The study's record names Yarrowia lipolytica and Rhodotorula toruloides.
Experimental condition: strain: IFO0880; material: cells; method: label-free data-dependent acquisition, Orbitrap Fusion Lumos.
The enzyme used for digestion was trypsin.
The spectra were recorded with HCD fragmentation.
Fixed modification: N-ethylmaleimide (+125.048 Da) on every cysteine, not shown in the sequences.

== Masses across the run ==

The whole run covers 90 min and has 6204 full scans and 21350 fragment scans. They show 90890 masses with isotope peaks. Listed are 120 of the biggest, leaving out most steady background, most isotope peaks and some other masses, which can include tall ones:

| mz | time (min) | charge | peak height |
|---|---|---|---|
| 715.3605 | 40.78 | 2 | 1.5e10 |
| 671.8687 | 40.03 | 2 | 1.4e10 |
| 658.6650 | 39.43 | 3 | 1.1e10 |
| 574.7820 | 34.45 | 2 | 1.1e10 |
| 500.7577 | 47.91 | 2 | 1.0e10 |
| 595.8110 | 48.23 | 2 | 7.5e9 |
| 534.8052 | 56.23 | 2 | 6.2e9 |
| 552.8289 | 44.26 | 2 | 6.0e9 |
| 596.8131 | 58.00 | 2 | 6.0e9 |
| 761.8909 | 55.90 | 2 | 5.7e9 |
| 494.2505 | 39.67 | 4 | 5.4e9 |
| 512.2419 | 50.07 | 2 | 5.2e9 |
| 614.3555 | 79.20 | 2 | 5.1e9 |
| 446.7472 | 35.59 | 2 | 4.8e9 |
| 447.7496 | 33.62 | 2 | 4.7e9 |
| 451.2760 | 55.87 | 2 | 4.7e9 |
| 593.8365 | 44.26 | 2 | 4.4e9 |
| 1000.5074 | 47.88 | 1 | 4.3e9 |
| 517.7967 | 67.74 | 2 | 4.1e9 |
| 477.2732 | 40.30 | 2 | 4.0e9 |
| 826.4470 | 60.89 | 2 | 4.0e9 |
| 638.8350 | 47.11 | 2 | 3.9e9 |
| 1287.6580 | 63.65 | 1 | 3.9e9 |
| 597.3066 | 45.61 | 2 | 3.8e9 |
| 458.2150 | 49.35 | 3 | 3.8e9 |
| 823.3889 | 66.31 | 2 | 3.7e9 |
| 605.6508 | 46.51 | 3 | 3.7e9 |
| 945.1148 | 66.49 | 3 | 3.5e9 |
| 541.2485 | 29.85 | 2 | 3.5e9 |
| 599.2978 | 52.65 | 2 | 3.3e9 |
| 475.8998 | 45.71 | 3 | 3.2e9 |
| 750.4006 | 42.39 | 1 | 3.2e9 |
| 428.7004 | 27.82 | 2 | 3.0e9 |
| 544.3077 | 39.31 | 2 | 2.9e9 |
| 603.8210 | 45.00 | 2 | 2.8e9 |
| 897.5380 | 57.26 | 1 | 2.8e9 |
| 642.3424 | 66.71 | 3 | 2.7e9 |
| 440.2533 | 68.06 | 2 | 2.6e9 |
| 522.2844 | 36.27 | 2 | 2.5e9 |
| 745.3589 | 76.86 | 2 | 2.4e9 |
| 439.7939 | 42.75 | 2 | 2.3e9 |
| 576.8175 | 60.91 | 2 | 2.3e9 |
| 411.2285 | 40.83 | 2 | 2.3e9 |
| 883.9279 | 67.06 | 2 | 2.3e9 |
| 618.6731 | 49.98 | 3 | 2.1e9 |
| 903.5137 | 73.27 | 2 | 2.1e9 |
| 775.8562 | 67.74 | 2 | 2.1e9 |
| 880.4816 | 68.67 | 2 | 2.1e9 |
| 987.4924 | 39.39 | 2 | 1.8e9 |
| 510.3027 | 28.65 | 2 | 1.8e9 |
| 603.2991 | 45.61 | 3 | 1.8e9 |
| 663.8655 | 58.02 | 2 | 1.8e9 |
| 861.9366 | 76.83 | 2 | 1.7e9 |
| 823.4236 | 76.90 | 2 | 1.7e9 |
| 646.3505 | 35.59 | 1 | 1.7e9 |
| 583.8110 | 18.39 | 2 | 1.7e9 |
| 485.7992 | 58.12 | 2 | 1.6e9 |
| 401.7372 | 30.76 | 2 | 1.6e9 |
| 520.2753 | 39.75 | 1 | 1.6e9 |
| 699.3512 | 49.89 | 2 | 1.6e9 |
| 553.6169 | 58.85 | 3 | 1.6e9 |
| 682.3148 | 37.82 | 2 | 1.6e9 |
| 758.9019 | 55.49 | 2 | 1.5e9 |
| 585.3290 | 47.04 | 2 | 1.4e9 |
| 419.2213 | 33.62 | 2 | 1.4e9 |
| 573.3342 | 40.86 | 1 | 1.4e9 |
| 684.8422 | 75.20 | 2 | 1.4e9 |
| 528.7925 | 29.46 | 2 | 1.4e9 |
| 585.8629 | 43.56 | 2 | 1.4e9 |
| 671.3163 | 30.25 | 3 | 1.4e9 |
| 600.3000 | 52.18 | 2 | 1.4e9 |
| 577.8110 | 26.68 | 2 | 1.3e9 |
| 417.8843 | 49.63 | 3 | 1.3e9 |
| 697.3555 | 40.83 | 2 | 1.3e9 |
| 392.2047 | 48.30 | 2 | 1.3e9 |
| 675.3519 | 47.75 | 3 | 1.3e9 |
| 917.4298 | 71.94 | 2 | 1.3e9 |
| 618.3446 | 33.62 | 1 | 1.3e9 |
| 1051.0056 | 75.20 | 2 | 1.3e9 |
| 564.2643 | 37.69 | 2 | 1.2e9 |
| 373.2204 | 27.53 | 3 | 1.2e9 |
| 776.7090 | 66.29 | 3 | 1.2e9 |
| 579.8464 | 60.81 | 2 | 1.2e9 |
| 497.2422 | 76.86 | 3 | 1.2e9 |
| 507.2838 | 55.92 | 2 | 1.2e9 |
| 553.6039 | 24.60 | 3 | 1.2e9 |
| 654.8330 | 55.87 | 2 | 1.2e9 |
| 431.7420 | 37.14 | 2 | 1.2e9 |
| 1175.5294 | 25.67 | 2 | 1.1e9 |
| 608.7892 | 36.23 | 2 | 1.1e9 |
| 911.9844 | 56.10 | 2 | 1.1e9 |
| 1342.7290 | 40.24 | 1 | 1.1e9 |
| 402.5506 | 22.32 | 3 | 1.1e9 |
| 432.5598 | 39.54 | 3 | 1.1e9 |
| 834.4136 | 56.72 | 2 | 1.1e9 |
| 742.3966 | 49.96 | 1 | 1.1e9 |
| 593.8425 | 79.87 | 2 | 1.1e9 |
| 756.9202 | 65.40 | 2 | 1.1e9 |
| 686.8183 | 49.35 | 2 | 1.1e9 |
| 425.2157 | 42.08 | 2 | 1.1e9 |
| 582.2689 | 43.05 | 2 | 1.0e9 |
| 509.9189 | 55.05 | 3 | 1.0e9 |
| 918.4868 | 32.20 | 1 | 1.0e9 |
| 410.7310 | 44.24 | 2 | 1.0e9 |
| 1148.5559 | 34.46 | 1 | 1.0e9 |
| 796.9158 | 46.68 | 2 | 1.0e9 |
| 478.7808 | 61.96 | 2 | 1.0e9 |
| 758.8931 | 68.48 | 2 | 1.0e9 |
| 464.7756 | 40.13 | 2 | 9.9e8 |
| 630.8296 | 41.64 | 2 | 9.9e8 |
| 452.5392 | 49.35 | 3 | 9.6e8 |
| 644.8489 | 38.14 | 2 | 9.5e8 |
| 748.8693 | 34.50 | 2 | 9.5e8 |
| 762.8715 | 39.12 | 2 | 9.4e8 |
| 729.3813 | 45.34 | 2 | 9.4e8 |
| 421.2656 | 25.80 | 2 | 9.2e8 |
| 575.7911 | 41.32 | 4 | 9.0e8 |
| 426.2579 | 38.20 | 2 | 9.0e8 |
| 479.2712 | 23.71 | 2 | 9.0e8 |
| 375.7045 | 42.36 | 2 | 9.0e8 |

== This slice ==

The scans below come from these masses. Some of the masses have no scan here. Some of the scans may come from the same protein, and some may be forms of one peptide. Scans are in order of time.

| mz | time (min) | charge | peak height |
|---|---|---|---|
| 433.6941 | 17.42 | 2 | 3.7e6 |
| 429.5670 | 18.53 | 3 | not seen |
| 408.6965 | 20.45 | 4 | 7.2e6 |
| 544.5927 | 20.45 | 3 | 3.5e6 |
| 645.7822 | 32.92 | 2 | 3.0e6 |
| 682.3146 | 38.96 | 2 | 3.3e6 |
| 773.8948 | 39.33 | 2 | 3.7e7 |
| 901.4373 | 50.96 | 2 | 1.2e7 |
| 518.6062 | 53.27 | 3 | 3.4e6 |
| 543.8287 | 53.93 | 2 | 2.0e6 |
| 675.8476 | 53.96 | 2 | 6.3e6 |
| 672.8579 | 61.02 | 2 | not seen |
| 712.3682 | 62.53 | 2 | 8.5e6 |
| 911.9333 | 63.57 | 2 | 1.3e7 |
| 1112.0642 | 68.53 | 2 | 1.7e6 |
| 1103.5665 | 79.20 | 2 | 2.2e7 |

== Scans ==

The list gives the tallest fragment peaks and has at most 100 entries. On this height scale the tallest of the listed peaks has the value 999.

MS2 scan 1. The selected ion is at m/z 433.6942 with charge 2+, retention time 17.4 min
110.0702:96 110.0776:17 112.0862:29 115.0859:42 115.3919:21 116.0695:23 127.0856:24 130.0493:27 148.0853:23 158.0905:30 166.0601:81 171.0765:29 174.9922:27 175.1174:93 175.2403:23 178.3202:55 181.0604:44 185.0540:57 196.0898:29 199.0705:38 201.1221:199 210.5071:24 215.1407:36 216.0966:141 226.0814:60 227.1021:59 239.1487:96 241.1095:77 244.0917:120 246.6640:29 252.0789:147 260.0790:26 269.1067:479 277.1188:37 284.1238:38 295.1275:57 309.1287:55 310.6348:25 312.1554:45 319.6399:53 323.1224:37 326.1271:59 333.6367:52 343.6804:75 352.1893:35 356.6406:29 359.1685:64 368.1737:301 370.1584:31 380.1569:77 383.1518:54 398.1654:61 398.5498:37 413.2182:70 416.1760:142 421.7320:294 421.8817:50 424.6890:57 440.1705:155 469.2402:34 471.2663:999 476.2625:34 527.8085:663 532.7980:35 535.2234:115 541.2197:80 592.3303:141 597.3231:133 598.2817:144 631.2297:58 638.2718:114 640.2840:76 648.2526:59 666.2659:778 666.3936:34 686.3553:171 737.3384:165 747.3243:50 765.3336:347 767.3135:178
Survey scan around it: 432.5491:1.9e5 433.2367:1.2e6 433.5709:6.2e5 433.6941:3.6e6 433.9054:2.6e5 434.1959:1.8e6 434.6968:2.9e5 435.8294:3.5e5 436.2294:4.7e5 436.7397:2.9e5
Identified fragments: nothing assigned
Likeliest peptide: unknown

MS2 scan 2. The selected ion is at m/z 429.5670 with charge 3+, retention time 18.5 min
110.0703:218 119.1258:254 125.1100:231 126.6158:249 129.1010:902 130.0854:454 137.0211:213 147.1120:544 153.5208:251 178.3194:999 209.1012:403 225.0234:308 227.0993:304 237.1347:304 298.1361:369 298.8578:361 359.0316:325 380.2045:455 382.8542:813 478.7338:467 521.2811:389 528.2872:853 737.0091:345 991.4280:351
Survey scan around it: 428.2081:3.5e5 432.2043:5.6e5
Identified fragments: nothing assigned
Likeliest peptide: unidentified

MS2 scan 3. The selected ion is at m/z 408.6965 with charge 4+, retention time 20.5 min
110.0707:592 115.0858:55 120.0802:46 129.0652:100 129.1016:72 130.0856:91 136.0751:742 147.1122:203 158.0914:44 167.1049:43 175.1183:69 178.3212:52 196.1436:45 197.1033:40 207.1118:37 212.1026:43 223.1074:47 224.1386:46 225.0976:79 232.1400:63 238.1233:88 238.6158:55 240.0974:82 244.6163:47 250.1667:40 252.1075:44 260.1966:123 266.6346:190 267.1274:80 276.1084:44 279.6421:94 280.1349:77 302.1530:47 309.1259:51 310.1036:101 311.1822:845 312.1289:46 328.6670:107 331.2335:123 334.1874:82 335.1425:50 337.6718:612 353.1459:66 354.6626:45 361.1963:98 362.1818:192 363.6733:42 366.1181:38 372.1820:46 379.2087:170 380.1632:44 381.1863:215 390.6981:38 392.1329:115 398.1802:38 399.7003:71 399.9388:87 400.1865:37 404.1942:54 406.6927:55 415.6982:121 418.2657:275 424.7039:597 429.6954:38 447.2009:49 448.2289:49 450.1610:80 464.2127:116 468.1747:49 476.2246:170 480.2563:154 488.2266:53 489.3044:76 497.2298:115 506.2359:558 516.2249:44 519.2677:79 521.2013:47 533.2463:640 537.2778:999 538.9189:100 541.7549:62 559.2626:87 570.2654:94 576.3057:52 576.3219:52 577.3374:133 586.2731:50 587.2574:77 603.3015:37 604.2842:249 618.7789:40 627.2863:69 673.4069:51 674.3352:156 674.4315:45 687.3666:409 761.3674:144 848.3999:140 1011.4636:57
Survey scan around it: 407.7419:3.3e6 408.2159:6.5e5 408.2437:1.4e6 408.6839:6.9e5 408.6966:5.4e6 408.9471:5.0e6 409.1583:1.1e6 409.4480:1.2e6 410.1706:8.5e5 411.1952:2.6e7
Identified fragments: y1 +R (175.1183) | y2 +G (232.1400) | y4 +TF (480.2563) | y5 +G (537.2778) | y6 +H (674.3352) | y6 2+ (337.6718) | y7 +S (761.3674) | y7 2+ (381.1863) | y8 +S (848.3999) | y8 2+ (424.7039) | y9 +Y (1011.4636) | y9 2+ (506.2359) | y10 2+ +A (541.7549) | y11 2+ +G (570.2654) | y13 3+ +HN (464.2127) | b3 +QIH (379.2087) | b12 2+ (627.2863) | y1-NH3 (158.0914) | y5-H2O (519.2677) | y6-H2O 2+ (328.6670) | y7-H2O 2+ (372.1820) | y8-H2O 2+ (415.6982) | y9-H2O 2+ (497.2298) | b2-H2O (224.1386) | b3-H2O (361.1963) | b3-NH3 (362.1818) | b4-NH3 (476.2246) | b4-H2O 2+ (238.1233) | b4-NH3 2+ (238.6158) | b5-NH3 (533.2463) | b5-H2O 2+ (266.6346) | b5-NH3 2+ (267.1274) | b6-H2O (603.3015) | b6-NH3 (604.2842) | b6-H2O 2+ (302.1530) | b12-NH3 2+ (618.7789) | prec-H2O 4+ (404.1942) | int(GA) (129.0652) | int(SH-CO) (197.1033) | int(SH) (225.0976) | int(HN) (252.1075) | int(SSH) (312.1289) | immonium H (110.0707) | immonium F (120.0802) | immonium Y (136.0751)
Likeliest peptide: QIHNGAYSSHGTFGR (prob. 0.99)

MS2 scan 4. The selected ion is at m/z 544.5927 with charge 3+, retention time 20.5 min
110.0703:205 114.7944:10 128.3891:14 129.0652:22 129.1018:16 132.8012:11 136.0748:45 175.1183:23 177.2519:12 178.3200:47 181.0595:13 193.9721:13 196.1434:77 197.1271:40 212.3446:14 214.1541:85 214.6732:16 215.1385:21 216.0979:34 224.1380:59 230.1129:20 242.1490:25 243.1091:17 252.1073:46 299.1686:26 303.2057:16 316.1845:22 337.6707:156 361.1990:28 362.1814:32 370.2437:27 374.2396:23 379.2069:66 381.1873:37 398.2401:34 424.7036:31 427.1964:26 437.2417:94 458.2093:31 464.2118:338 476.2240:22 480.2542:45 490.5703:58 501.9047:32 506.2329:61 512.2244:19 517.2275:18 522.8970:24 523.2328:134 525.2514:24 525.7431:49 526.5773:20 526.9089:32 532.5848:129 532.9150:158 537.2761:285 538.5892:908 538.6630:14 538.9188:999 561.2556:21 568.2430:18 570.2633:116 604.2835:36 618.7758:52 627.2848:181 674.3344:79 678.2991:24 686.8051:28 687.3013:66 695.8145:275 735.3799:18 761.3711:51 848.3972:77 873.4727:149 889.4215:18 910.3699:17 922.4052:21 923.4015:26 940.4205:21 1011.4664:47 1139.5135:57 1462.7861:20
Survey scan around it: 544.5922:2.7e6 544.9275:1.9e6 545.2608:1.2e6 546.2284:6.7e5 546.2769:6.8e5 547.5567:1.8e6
The same neutral mass as scan 3, in a different charge state and at about the same time. Shared peaks include scan 3's y7, y7 2+, y8, y8 2+, y9, y9 2+, y11 2+ and y13 3+.
Identified fragments: y1 +R (175.1183) | y4 +TFG (480.2542) | y5 +G (537.2761) | y6 +H (674.3344) | y6 2+ (337.6707) | y7 +S (761.3711) | y7 2+ (381.1873) | y8 +S (848.3972) | y8 2+ (424.7036) | y9 +Y (1011.4664) | y9 2+ (506.2329) | y11 +GA (1139.5135) | y11 2+ (570.2633) | y13 2+ +HN (695.8145) | y13 3+ (464.2118) | y14 3+ +I (501.9047) | b2 +QI (242.1490) | b3 +H (379.2069) | b12 2+ (627.2848) | y11-H2O 2+ (561.2556) | y13-H2O 2+ (686.8051) | y13-NH3 2+ (687.3013) | b2-H2O (224.1380) | b3-H2O (361.1990) | b3-NH3 (362.1814) | b4-NH3 (476.2240) | b6-NH3 (604.2835) | b8-H2O 2+ (427.1964) | b9-H2O (940.4205) | b11-NH3 2+ (568.2430) | b12-NH3 2+ (618.7758) | a2 (214.1541) | prec-H2O 3+ (538.5892) | prec-NH3 3+ (538.9188) | int(GA) (129.0652) | int(NGA) (243.1091) | int(HN) (252.1073) | immonium H (110.0703) | immonium Y (136.0748)
Likeliest peptide: QIHNGAYSSHGTFGR (prob. 0.99)

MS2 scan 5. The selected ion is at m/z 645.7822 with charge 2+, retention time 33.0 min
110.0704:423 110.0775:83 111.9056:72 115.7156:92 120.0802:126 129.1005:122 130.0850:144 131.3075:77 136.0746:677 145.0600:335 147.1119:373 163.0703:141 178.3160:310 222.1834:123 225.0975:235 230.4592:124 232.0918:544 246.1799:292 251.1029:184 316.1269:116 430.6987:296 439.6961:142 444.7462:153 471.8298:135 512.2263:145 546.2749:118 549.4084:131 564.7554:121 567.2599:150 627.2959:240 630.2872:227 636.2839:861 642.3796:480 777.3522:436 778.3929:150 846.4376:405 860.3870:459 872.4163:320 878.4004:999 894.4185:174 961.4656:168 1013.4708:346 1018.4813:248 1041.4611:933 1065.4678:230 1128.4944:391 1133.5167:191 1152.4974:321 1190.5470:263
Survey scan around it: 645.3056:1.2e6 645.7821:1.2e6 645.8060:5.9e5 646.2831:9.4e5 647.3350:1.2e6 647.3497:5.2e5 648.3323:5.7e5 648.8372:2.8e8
Identified fragments: y2 +GS (163.0703) | b5 (630.2872) | b6 +F (777.3522) | b7 +T (878.4004) | b7 2+ (439.6961) | b8 +Y (1041.4611) | b9 +S (1128.4944) | b9 2+ (564.7554) | y2-H2O (145.0600) | y3-H2O (232.0918) | b7-H2O (860.3870) | b7-H2O 2+ (430.6987) | b8-H2O 2+ (512.2263) | a8 (1013.4708) | int(YS) (251.1029) | immonium F (120.0802) | immonium Y (136.0746)
Likeliest peptide: DRTEQFTYSGS (prob. 0.99)

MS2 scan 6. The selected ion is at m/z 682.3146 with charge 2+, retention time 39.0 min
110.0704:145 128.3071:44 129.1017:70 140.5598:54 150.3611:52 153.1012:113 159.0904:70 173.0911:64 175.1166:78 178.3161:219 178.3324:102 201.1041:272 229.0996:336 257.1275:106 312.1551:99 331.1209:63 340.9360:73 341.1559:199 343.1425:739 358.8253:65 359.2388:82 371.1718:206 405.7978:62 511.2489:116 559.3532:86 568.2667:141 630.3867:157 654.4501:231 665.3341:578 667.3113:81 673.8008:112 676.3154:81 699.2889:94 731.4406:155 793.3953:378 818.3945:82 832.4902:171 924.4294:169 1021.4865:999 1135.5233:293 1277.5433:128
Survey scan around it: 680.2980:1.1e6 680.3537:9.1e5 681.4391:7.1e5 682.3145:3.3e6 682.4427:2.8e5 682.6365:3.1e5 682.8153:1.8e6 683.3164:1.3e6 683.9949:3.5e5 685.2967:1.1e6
Identified fragments: nothing assigned
Likeliest peptide: none found

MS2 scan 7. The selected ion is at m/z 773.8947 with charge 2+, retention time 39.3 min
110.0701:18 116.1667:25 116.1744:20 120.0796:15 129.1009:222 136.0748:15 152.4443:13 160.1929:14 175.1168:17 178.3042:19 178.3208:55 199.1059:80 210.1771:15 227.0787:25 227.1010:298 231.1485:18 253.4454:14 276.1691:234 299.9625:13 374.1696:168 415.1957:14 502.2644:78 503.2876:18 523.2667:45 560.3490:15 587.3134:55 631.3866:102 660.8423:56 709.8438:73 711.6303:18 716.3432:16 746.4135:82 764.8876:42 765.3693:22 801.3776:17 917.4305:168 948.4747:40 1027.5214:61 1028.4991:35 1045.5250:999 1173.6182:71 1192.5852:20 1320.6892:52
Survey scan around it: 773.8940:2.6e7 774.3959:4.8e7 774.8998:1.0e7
Identified fragments: nothing assigned
Likeliest peptide: none found

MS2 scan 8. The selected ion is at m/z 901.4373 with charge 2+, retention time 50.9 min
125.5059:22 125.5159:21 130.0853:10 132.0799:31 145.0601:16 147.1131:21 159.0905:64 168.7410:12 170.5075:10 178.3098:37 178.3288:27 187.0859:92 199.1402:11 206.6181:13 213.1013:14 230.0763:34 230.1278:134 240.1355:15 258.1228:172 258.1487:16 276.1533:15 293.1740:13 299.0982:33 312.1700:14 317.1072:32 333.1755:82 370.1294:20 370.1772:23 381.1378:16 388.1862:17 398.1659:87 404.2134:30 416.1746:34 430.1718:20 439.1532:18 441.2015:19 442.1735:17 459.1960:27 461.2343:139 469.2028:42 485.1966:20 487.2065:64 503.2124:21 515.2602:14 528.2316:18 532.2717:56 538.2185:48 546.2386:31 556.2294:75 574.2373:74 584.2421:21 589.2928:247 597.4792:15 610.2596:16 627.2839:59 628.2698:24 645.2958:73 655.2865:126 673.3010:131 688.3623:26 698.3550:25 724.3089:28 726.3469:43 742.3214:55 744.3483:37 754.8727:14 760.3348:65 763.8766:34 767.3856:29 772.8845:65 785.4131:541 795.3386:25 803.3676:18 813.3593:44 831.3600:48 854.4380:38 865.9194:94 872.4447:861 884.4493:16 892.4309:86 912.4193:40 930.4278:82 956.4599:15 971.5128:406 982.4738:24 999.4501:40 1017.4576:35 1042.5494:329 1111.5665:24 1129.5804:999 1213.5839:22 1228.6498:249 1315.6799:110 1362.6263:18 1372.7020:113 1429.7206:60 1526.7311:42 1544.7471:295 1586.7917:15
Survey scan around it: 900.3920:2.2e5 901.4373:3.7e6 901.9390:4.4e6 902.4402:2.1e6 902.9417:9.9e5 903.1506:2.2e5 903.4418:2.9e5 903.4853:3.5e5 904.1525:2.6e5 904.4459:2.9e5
Identified fragments: y1 +K (147.1131) | y2 +E (276.1533) | y3 +G (333.1755) | y4 +A (404.2134) | y5 +G (461.2343) | y6 +A (532.2717) | y7 +G (589.2928) | y8 +V (688.3623) | y9 +P (785.4131) | y10 +S (872.4447) | y11 +V (971.5128) | y12 +A (1042.5494) | y13 +S (1129.5804) | y14 +V (1228.6498) | y15 +S (1315.6799) | y16 +G (1372.7020) | y17 +G (1429.7206) | y18 +N[+0.9840] (1544.7471) | y18 2+ (772.8845) | y19 2+ +W (865.9194) | b2 +AW (258.1228) | b4 +N[+0.9840]G (430.1718) | b9 (831.3600) | b10 +V (930.4278) | b11 +S (1017.4576) | b13 +PV (1213.5839) | b18 (1526.7311) | y1-NH3 (130.0853) | y10-H2O (854.4380) | y13-H2O (1111.5665) | y18-H2O 2+ (763.8766) | b7-H2O (655.2865) | b10-H2O (912.4193) | b11-H2O (999.4501) | a2 (230.1278) | a9 (803.3676) | prec-H2O 2+ (892.4309) | int(GS) (145.0601) | int(N[+0.9840]GG) (230.0763) | int(N[+0.9840]GGS) (317.1072) | immonium W (159.0905)
Likeliest peptide: AWN[+0.9840]GGSVSAVSPVGAGAGEK (prob. 0.99)

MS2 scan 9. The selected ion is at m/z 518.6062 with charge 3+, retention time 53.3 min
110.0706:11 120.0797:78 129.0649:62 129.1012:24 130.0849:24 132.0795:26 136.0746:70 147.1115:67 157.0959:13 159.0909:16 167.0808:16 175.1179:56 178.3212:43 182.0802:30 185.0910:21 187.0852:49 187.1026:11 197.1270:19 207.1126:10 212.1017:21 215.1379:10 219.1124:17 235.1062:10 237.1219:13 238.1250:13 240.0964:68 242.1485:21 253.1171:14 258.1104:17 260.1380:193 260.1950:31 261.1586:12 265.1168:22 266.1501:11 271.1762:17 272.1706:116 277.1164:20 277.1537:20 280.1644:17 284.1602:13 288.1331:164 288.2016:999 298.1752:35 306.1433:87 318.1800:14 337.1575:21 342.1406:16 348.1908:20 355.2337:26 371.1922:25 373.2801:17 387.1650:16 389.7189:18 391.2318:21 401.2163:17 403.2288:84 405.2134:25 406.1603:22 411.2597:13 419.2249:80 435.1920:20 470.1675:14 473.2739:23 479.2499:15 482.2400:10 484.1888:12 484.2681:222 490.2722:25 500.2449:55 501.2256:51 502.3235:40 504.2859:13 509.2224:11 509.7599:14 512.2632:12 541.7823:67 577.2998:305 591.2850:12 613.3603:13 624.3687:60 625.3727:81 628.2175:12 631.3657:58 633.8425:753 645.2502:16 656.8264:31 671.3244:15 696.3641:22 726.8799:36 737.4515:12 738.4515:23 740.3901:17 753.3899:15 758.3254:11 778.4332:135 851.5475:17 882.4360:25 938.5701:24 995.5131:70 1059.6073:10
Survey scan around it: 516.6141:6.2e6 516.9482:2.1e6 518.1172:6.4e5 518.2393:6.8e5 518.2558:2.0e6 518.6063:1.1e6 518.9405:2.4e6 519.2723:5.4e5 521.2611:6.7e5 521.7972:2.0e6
Identified fragments: y1 +R (175.1179) | y2 +P (272.1706) | y6 (740.3901) | y8 2+ +AR (484.2681) | y9 2+ +D (541.7823) | y11 2+ +IA (633.8425) | y12 2+ +W (726.8799) | b2 +TW (288.1331) | b3 +I (401.2163) | b10 2+ (577.2998) | a2 (260.1380) | int(IADA) (371.1922) | immonium W (159.0909)
Likeliest peptide: TWIADARPELEPR (prob. 0.99)

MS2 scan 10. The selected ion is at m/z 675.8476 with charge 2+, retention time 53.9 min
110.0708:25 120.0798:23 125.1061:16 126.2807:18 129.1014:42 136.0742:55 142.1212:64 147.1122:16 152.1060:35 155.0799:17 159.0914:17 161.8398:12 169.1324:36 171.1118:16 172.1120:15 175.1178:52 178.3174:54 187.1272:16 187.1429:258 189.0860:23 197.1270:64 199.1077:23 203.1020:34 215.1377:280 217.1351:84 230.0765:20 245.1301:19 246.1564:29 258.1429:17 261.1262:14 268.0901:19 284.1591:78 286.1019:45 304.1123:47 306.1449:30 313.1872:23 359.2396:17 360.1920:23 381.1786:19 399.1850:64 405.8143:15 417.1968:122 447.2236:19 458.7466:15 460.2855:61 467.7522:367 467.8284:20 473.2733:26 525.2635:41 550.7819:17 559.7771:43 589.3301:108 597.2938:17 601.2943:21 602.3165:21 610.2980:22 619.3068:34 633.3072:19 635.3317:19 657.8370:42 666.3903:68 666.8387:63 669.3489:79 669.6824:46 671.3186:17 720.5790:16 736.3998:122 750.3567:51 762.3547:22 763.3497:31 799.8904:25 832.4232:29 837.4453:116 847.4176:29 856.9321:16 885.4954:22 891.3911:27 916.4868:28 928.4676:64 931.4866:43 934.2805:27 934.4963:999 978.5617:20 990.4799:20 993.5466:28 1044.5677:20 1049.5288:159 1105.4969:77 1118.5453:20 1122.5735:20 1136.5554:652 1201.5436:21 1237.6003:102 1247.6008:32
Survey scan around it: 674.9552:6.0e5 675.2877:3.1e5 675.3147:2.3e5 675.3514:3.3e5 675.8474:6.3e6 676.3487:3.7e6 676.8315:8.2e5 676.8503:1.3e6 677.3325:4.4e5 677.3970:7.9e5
Identified fragments: y1 +R (175.1178) | y2 +A (246.1564) | y3 +L (359.2396) | y4 +T (460.2855) | y5 +E (589.3301) | y6 +F (736.3998) | y7 +T (837.4453) | y8 +P (934.4963) | y8 2+ (467.7522) | y9 +D (1049.5288) | y9 2+ (525.2635) | y10 +S (1136.5554) | y11 +T (1237.6003) | y11 2+ (619.3068) | b2 +LT (215.1377) | b4 +SD (417.1968) | b7 +PTF (762.3547) | y6-NH3 2+ (360.1920) | y8-H2O (916.4868) | y8-H2O 2+ (458.7466) | y10-H2O (1118.5453) | y10-H2O 2+ (559.7771) | y11-H2O 2+ (610.2980) | b2-H2O (197.1270) | b3-H2O (284.1591) | b4-H2O (399.1850) | b6-H2O (597.2938) | a2 (187.1429) | prec-H2O 2+ (666.8387) | int(PT-CO) (171.1118) | int(TS) (189.0860) | int(PT) (199.1077) | int(TSD-H2O) (286.1019) | int(TSD) (304.1123) | immonium F (120.0798)
Likeliest peptide: LTSDPTFETLAR (prob. 0.99)

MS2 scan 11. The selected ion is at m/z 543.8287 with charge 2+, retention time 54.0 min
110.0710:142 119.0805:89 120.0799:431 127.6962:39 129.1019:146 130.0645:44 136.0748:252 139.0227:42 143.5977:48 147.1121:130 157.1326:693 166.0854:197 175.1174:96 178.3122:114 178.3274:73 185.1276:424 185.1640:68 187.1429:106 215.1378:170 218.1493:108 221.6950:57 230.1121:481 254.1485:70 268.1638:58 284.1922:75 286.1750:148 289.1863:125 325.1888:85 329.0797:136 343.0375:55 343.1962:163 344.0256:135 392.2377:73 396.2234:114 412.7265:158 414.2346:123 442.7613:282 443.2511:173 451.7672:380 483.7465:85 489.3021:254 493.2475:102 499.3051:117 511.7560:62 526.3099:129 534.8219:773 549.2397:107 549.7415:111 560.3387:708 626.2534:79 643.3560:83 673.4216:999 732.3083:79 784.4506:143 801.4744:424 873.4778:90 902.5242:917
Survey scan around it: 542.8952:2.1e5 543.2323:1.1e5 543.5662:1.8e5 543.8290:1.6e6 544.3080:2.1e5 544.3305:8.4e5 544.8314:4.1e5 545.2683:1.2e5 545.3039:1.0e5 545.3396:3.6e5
Identified fragments: y1 +K (147.1121) | y2 +A (218.1493) | y3 +A (289.1863) | y5 +SI (489.3021) | y6 +A (560.3387) | y7 +L (673.4216) | y8 +Q (801.4744) | y9 +T (902.5242) | y9 2+ (451.7672) | b2 +AL (185.1276) | b3 +T (286.1750) | b4 +Q (414.2346) | y1-H2O (129.1019) | y8-NH3 (784.4506) | y8-H2O 2+ (392.2377) | y9-H2O 2+ (442.7613) | y9-NH3 2+ (443.2511) | y10-H2O 2+ (499.3051) | b3-H2O (268.1638) | b4-H2O (396.2234) | a2 (157.1326) | prec-H2O 2+ (534.8219) | int(LT-CO) (187.1429) | int(LT) (215.1378) | int(TQ) (230.1121) | int(LTQ) (343.1962)
Likeliest peptide: ALTQLASIAAK (prob. 0.99)

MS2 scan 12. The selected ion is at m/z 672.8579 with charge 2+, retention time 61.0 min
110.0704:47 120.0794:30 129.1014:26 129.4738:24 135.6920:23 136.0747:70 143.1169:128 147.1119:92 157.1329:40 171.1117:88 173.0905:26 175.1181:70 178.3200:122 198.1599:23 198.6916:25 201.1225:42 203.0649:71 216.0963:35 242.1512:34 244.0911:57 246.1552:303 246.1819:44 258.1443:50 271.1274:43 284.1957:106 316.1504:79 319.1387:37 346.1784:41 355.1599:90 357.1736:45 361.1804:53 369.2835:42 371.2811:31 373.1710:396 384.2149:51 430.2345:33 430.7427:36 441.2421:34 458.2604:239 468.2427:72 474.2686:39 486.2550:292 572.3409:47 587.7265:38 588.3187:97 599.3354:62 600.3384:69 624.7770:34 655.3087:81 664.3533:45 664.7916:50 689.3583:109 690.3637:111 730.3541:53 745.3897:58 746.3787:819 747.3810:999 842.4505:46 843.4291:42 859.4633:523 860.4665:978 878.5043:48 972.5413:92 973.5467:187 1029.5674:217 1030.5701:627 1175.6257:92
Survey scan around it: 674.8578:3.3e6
Identified fragments: y1 +R (175.1181) | y2 +A (246.1552) | y3 +D (361.1804) | y4 +I (474.2686) | y6 +NT (689.3583) | y7 +G (746.3787) | y8 +I (859.4633) | y8 2+ (430.2345) | y9 +L (972.5413) | y10 +G (1029.5674) | b2 +SD (203.0649) | b3 +I (316.1504) | b4 +G (373.1710) | b5 +L (486.2550) | b6 +I (599.3354) | b4-H2O (355.1599) | b5-H2O (468.2427) | a5 (458.2604) | prec-NH3 2+ (664.3533) | int(IGL) (284.1957)
Likeliest peptide: SDIGLIGNTIDAR (prob. 0.99)

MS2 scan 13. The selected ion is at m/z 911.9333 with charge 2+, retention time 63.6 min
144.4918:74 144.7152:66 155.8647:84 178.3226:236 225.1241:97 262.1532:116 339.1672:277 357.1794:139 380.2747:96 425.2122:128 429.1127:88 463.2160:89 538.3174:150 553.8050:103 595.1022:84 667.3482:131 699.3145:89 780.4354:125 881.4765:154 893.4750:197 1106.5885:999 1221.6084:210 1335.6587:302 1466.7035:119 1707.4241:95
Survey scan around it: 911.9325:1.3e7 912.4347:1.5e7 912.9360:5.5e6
Identified fragments: y2 +SR (262.1532) | y3 +Y (425.2122) | y5 +EL (667.3482) | y6 +L (780.4354) | y7 +T (881.4765) | y9 +PQ (1106.5885) | y9 2+ (553.8050) | y10 +D (1221.6084) | y11 +N (1335.6587) | y12 +M (1466.7035) | b3 +ELN (357.1794) | b2-H2O (225.1241) | b3-H2O (339.1672)
Likeliest peptide: ELNMNDPQTLELYSR (prob. 0.99)

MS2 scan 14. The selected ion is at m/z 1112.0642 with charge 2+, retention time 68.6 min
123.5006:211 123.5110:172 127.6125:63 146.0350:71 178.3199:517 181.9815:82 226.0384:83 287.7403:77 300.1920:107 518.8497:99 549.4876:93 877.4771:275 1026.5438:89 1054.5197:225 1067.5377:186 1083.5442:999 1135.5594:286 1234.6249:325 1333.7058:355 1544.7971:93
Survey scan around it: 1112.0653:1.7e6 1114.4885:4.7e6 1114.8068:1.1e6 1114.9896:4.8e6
Identified fragments: y8 (877.4771) | y10 +EE (1135.5594) | y11 +V (1234.6249) | y12 +V (1333.7058) | b3 +SIV (300.1920) | y14-NH3 (1544.7971)
Likeliest peptide: SIVVM[+15.9949]DEVVVEEPYAVSNVK selected as M+1 (prob. 0.90)

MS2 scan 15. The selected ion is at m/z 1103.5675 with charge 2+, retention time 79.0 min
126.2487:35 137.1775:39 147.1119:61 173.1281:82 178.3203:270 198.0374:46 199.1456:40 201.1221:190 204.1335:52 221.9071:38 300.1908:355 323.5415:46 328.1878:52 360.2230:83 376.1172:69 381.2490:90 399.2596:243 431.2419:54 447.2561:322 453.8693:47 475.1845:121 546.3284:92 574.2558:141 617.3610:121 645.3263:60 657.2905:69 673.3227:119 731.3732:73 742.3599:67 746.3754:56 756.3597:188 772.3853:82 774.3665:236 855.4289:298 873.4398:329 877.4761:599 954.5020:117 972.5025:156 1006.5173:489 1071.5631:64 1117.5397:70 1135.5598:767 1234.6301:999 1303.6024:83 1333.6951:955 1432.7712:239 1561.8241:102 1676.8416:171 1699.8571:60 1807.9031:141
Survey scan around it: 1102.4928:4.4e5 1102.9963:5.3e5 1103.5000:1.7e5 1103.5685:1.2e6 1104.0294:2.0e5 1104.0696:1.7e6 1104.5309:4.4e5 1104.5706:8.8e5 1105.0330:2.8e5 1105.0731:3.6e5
Identified fragments: y1 +K (147.1119) | y3 +NV (360.2230) | y4 +S (447.2561) | y5 +V (546.3284) | y6 +A (617.3610) | y8 +PY (877.4761) | y9 +E (1006.5173) | y10 +E (1135.5598) | y11 +V (1234.6301) | y12 +V (1333.6951) | y13 +V (1432.7712) | y14 +E (1561.8241) | y15 +D (1676.8416) | b2 +SI (201.1221) | b3 +V (300.1908) | b4 +V (399.2596) | b6 +MD (645.3263) | b7 +E (774.3665) | b8 +V (873.4398) | b9 +V (972.5025) | b10 +V (1071.5631) | y10-H2O (1117.5397) | b4-H2O (381.2490) | b7-H2O (756.3597) | b8-H2O (855.4289) | b9-H2O (954.5020) | a2 (173.1281) | a7 (746.3754) | int(VV) (199.1456) | int(EVV) (328.1878) | int(MDE) (376.1172) | int(VMDE) (475.1845)
Likeliest peptide: SIVVMDEVVVEEPYAVSNVK (prob. 0.99)

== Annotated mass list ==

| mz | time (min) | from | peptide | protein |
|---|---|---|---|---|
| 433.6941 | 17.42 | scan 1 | unassigned | - |
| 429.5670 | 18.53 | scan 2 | unassigned | - |
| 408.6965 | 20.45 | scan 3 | QIHNGAYSSHGTFGR | R3H domain-containing protein (A0A2T0ACB9) |
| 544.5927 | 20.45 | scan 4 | QIHNGAYSSHGTFGR | R3H domain-containing protein (A0A2T0ACB9) |
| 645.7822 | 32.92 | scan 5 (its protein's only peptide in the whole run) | DRTEQFTYSGS | BY PROTMAP: gi|647399930|emb|CDR44914.1| RHTO0S10e03114g2_1 [Rhodosporidium toruloides] (A0A0K3CCK3) (rests on one peptide) |
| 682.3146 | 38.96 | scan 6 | unassigned | - |
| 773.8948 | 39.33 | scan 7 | unassigned | - |
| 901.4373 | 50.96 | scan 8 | AWN[+0.9840]GGSVSAVSPVGAGAGEK | R3H domain-containing protein (A0A2T0ACB9) |
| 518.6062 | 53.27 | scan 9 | TWIADARPELEPR | 1-phosphatidylinositol 4-kinase (A0A0K3CFU3) |
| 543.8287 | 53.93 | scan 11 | ALTQLASIAAK | 1-phosphatidylinositol 4-kinase (A0A0K3CFU3) |
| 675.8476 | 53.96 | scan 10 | LTSDPTFETLAR | alpha-1,2-Mannosidase (A0A2S9ZX85) |
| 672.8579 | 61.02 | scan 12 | SDIGLIGNTIDAR | alpha-1,2-Mannosidase (A0A2S9ZX85) |
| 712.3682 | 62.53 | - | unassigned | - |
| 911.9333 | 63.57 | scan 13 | ELNMNDPQTLELYSR | R3H domain-containing protein (A0A2T0ACB9) |
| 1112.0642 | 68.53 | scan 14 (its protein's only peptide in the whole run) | SIVVM[+15.9949]DEVVVEEPYAVSNVK selected as M+1 | Anticodon-binding domain-domain containing protein (A0A0K3CPV4) (rests on one peptide) |
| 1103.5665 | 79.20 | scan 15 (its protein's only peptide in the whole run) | SIVVMDEVVVEEPYAVSNVK | Anticodon-binding domain-domain containing protein (A0A0K3CPV4) (rests on one peptide) |

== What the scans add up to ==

- Scans 3, 4, 8 and 13: 3 peptides of R3H domain-containing protein (AAT19DRAFT_13681, A0A2T0ACB9). These scans cover residues 194-213, 384-398 and 462-476 of its 813 residues.
- Scans 9 and 11: 2 peptides of 1-phosphatidylinositol 4-kinase (FGENESH: predicted gene_7.54, A0A0K3CFU3). These scans cover residues 574-584 and 1078-1090 of its 1907 residues.
- Scans 10 and 12: 2 peptides of alpha-1,2-Mannosidase (AAT19DRAFT_11135, A0A2S9ZX85). These scans cover residues 244-255 and 266-278 of its 1006 residues.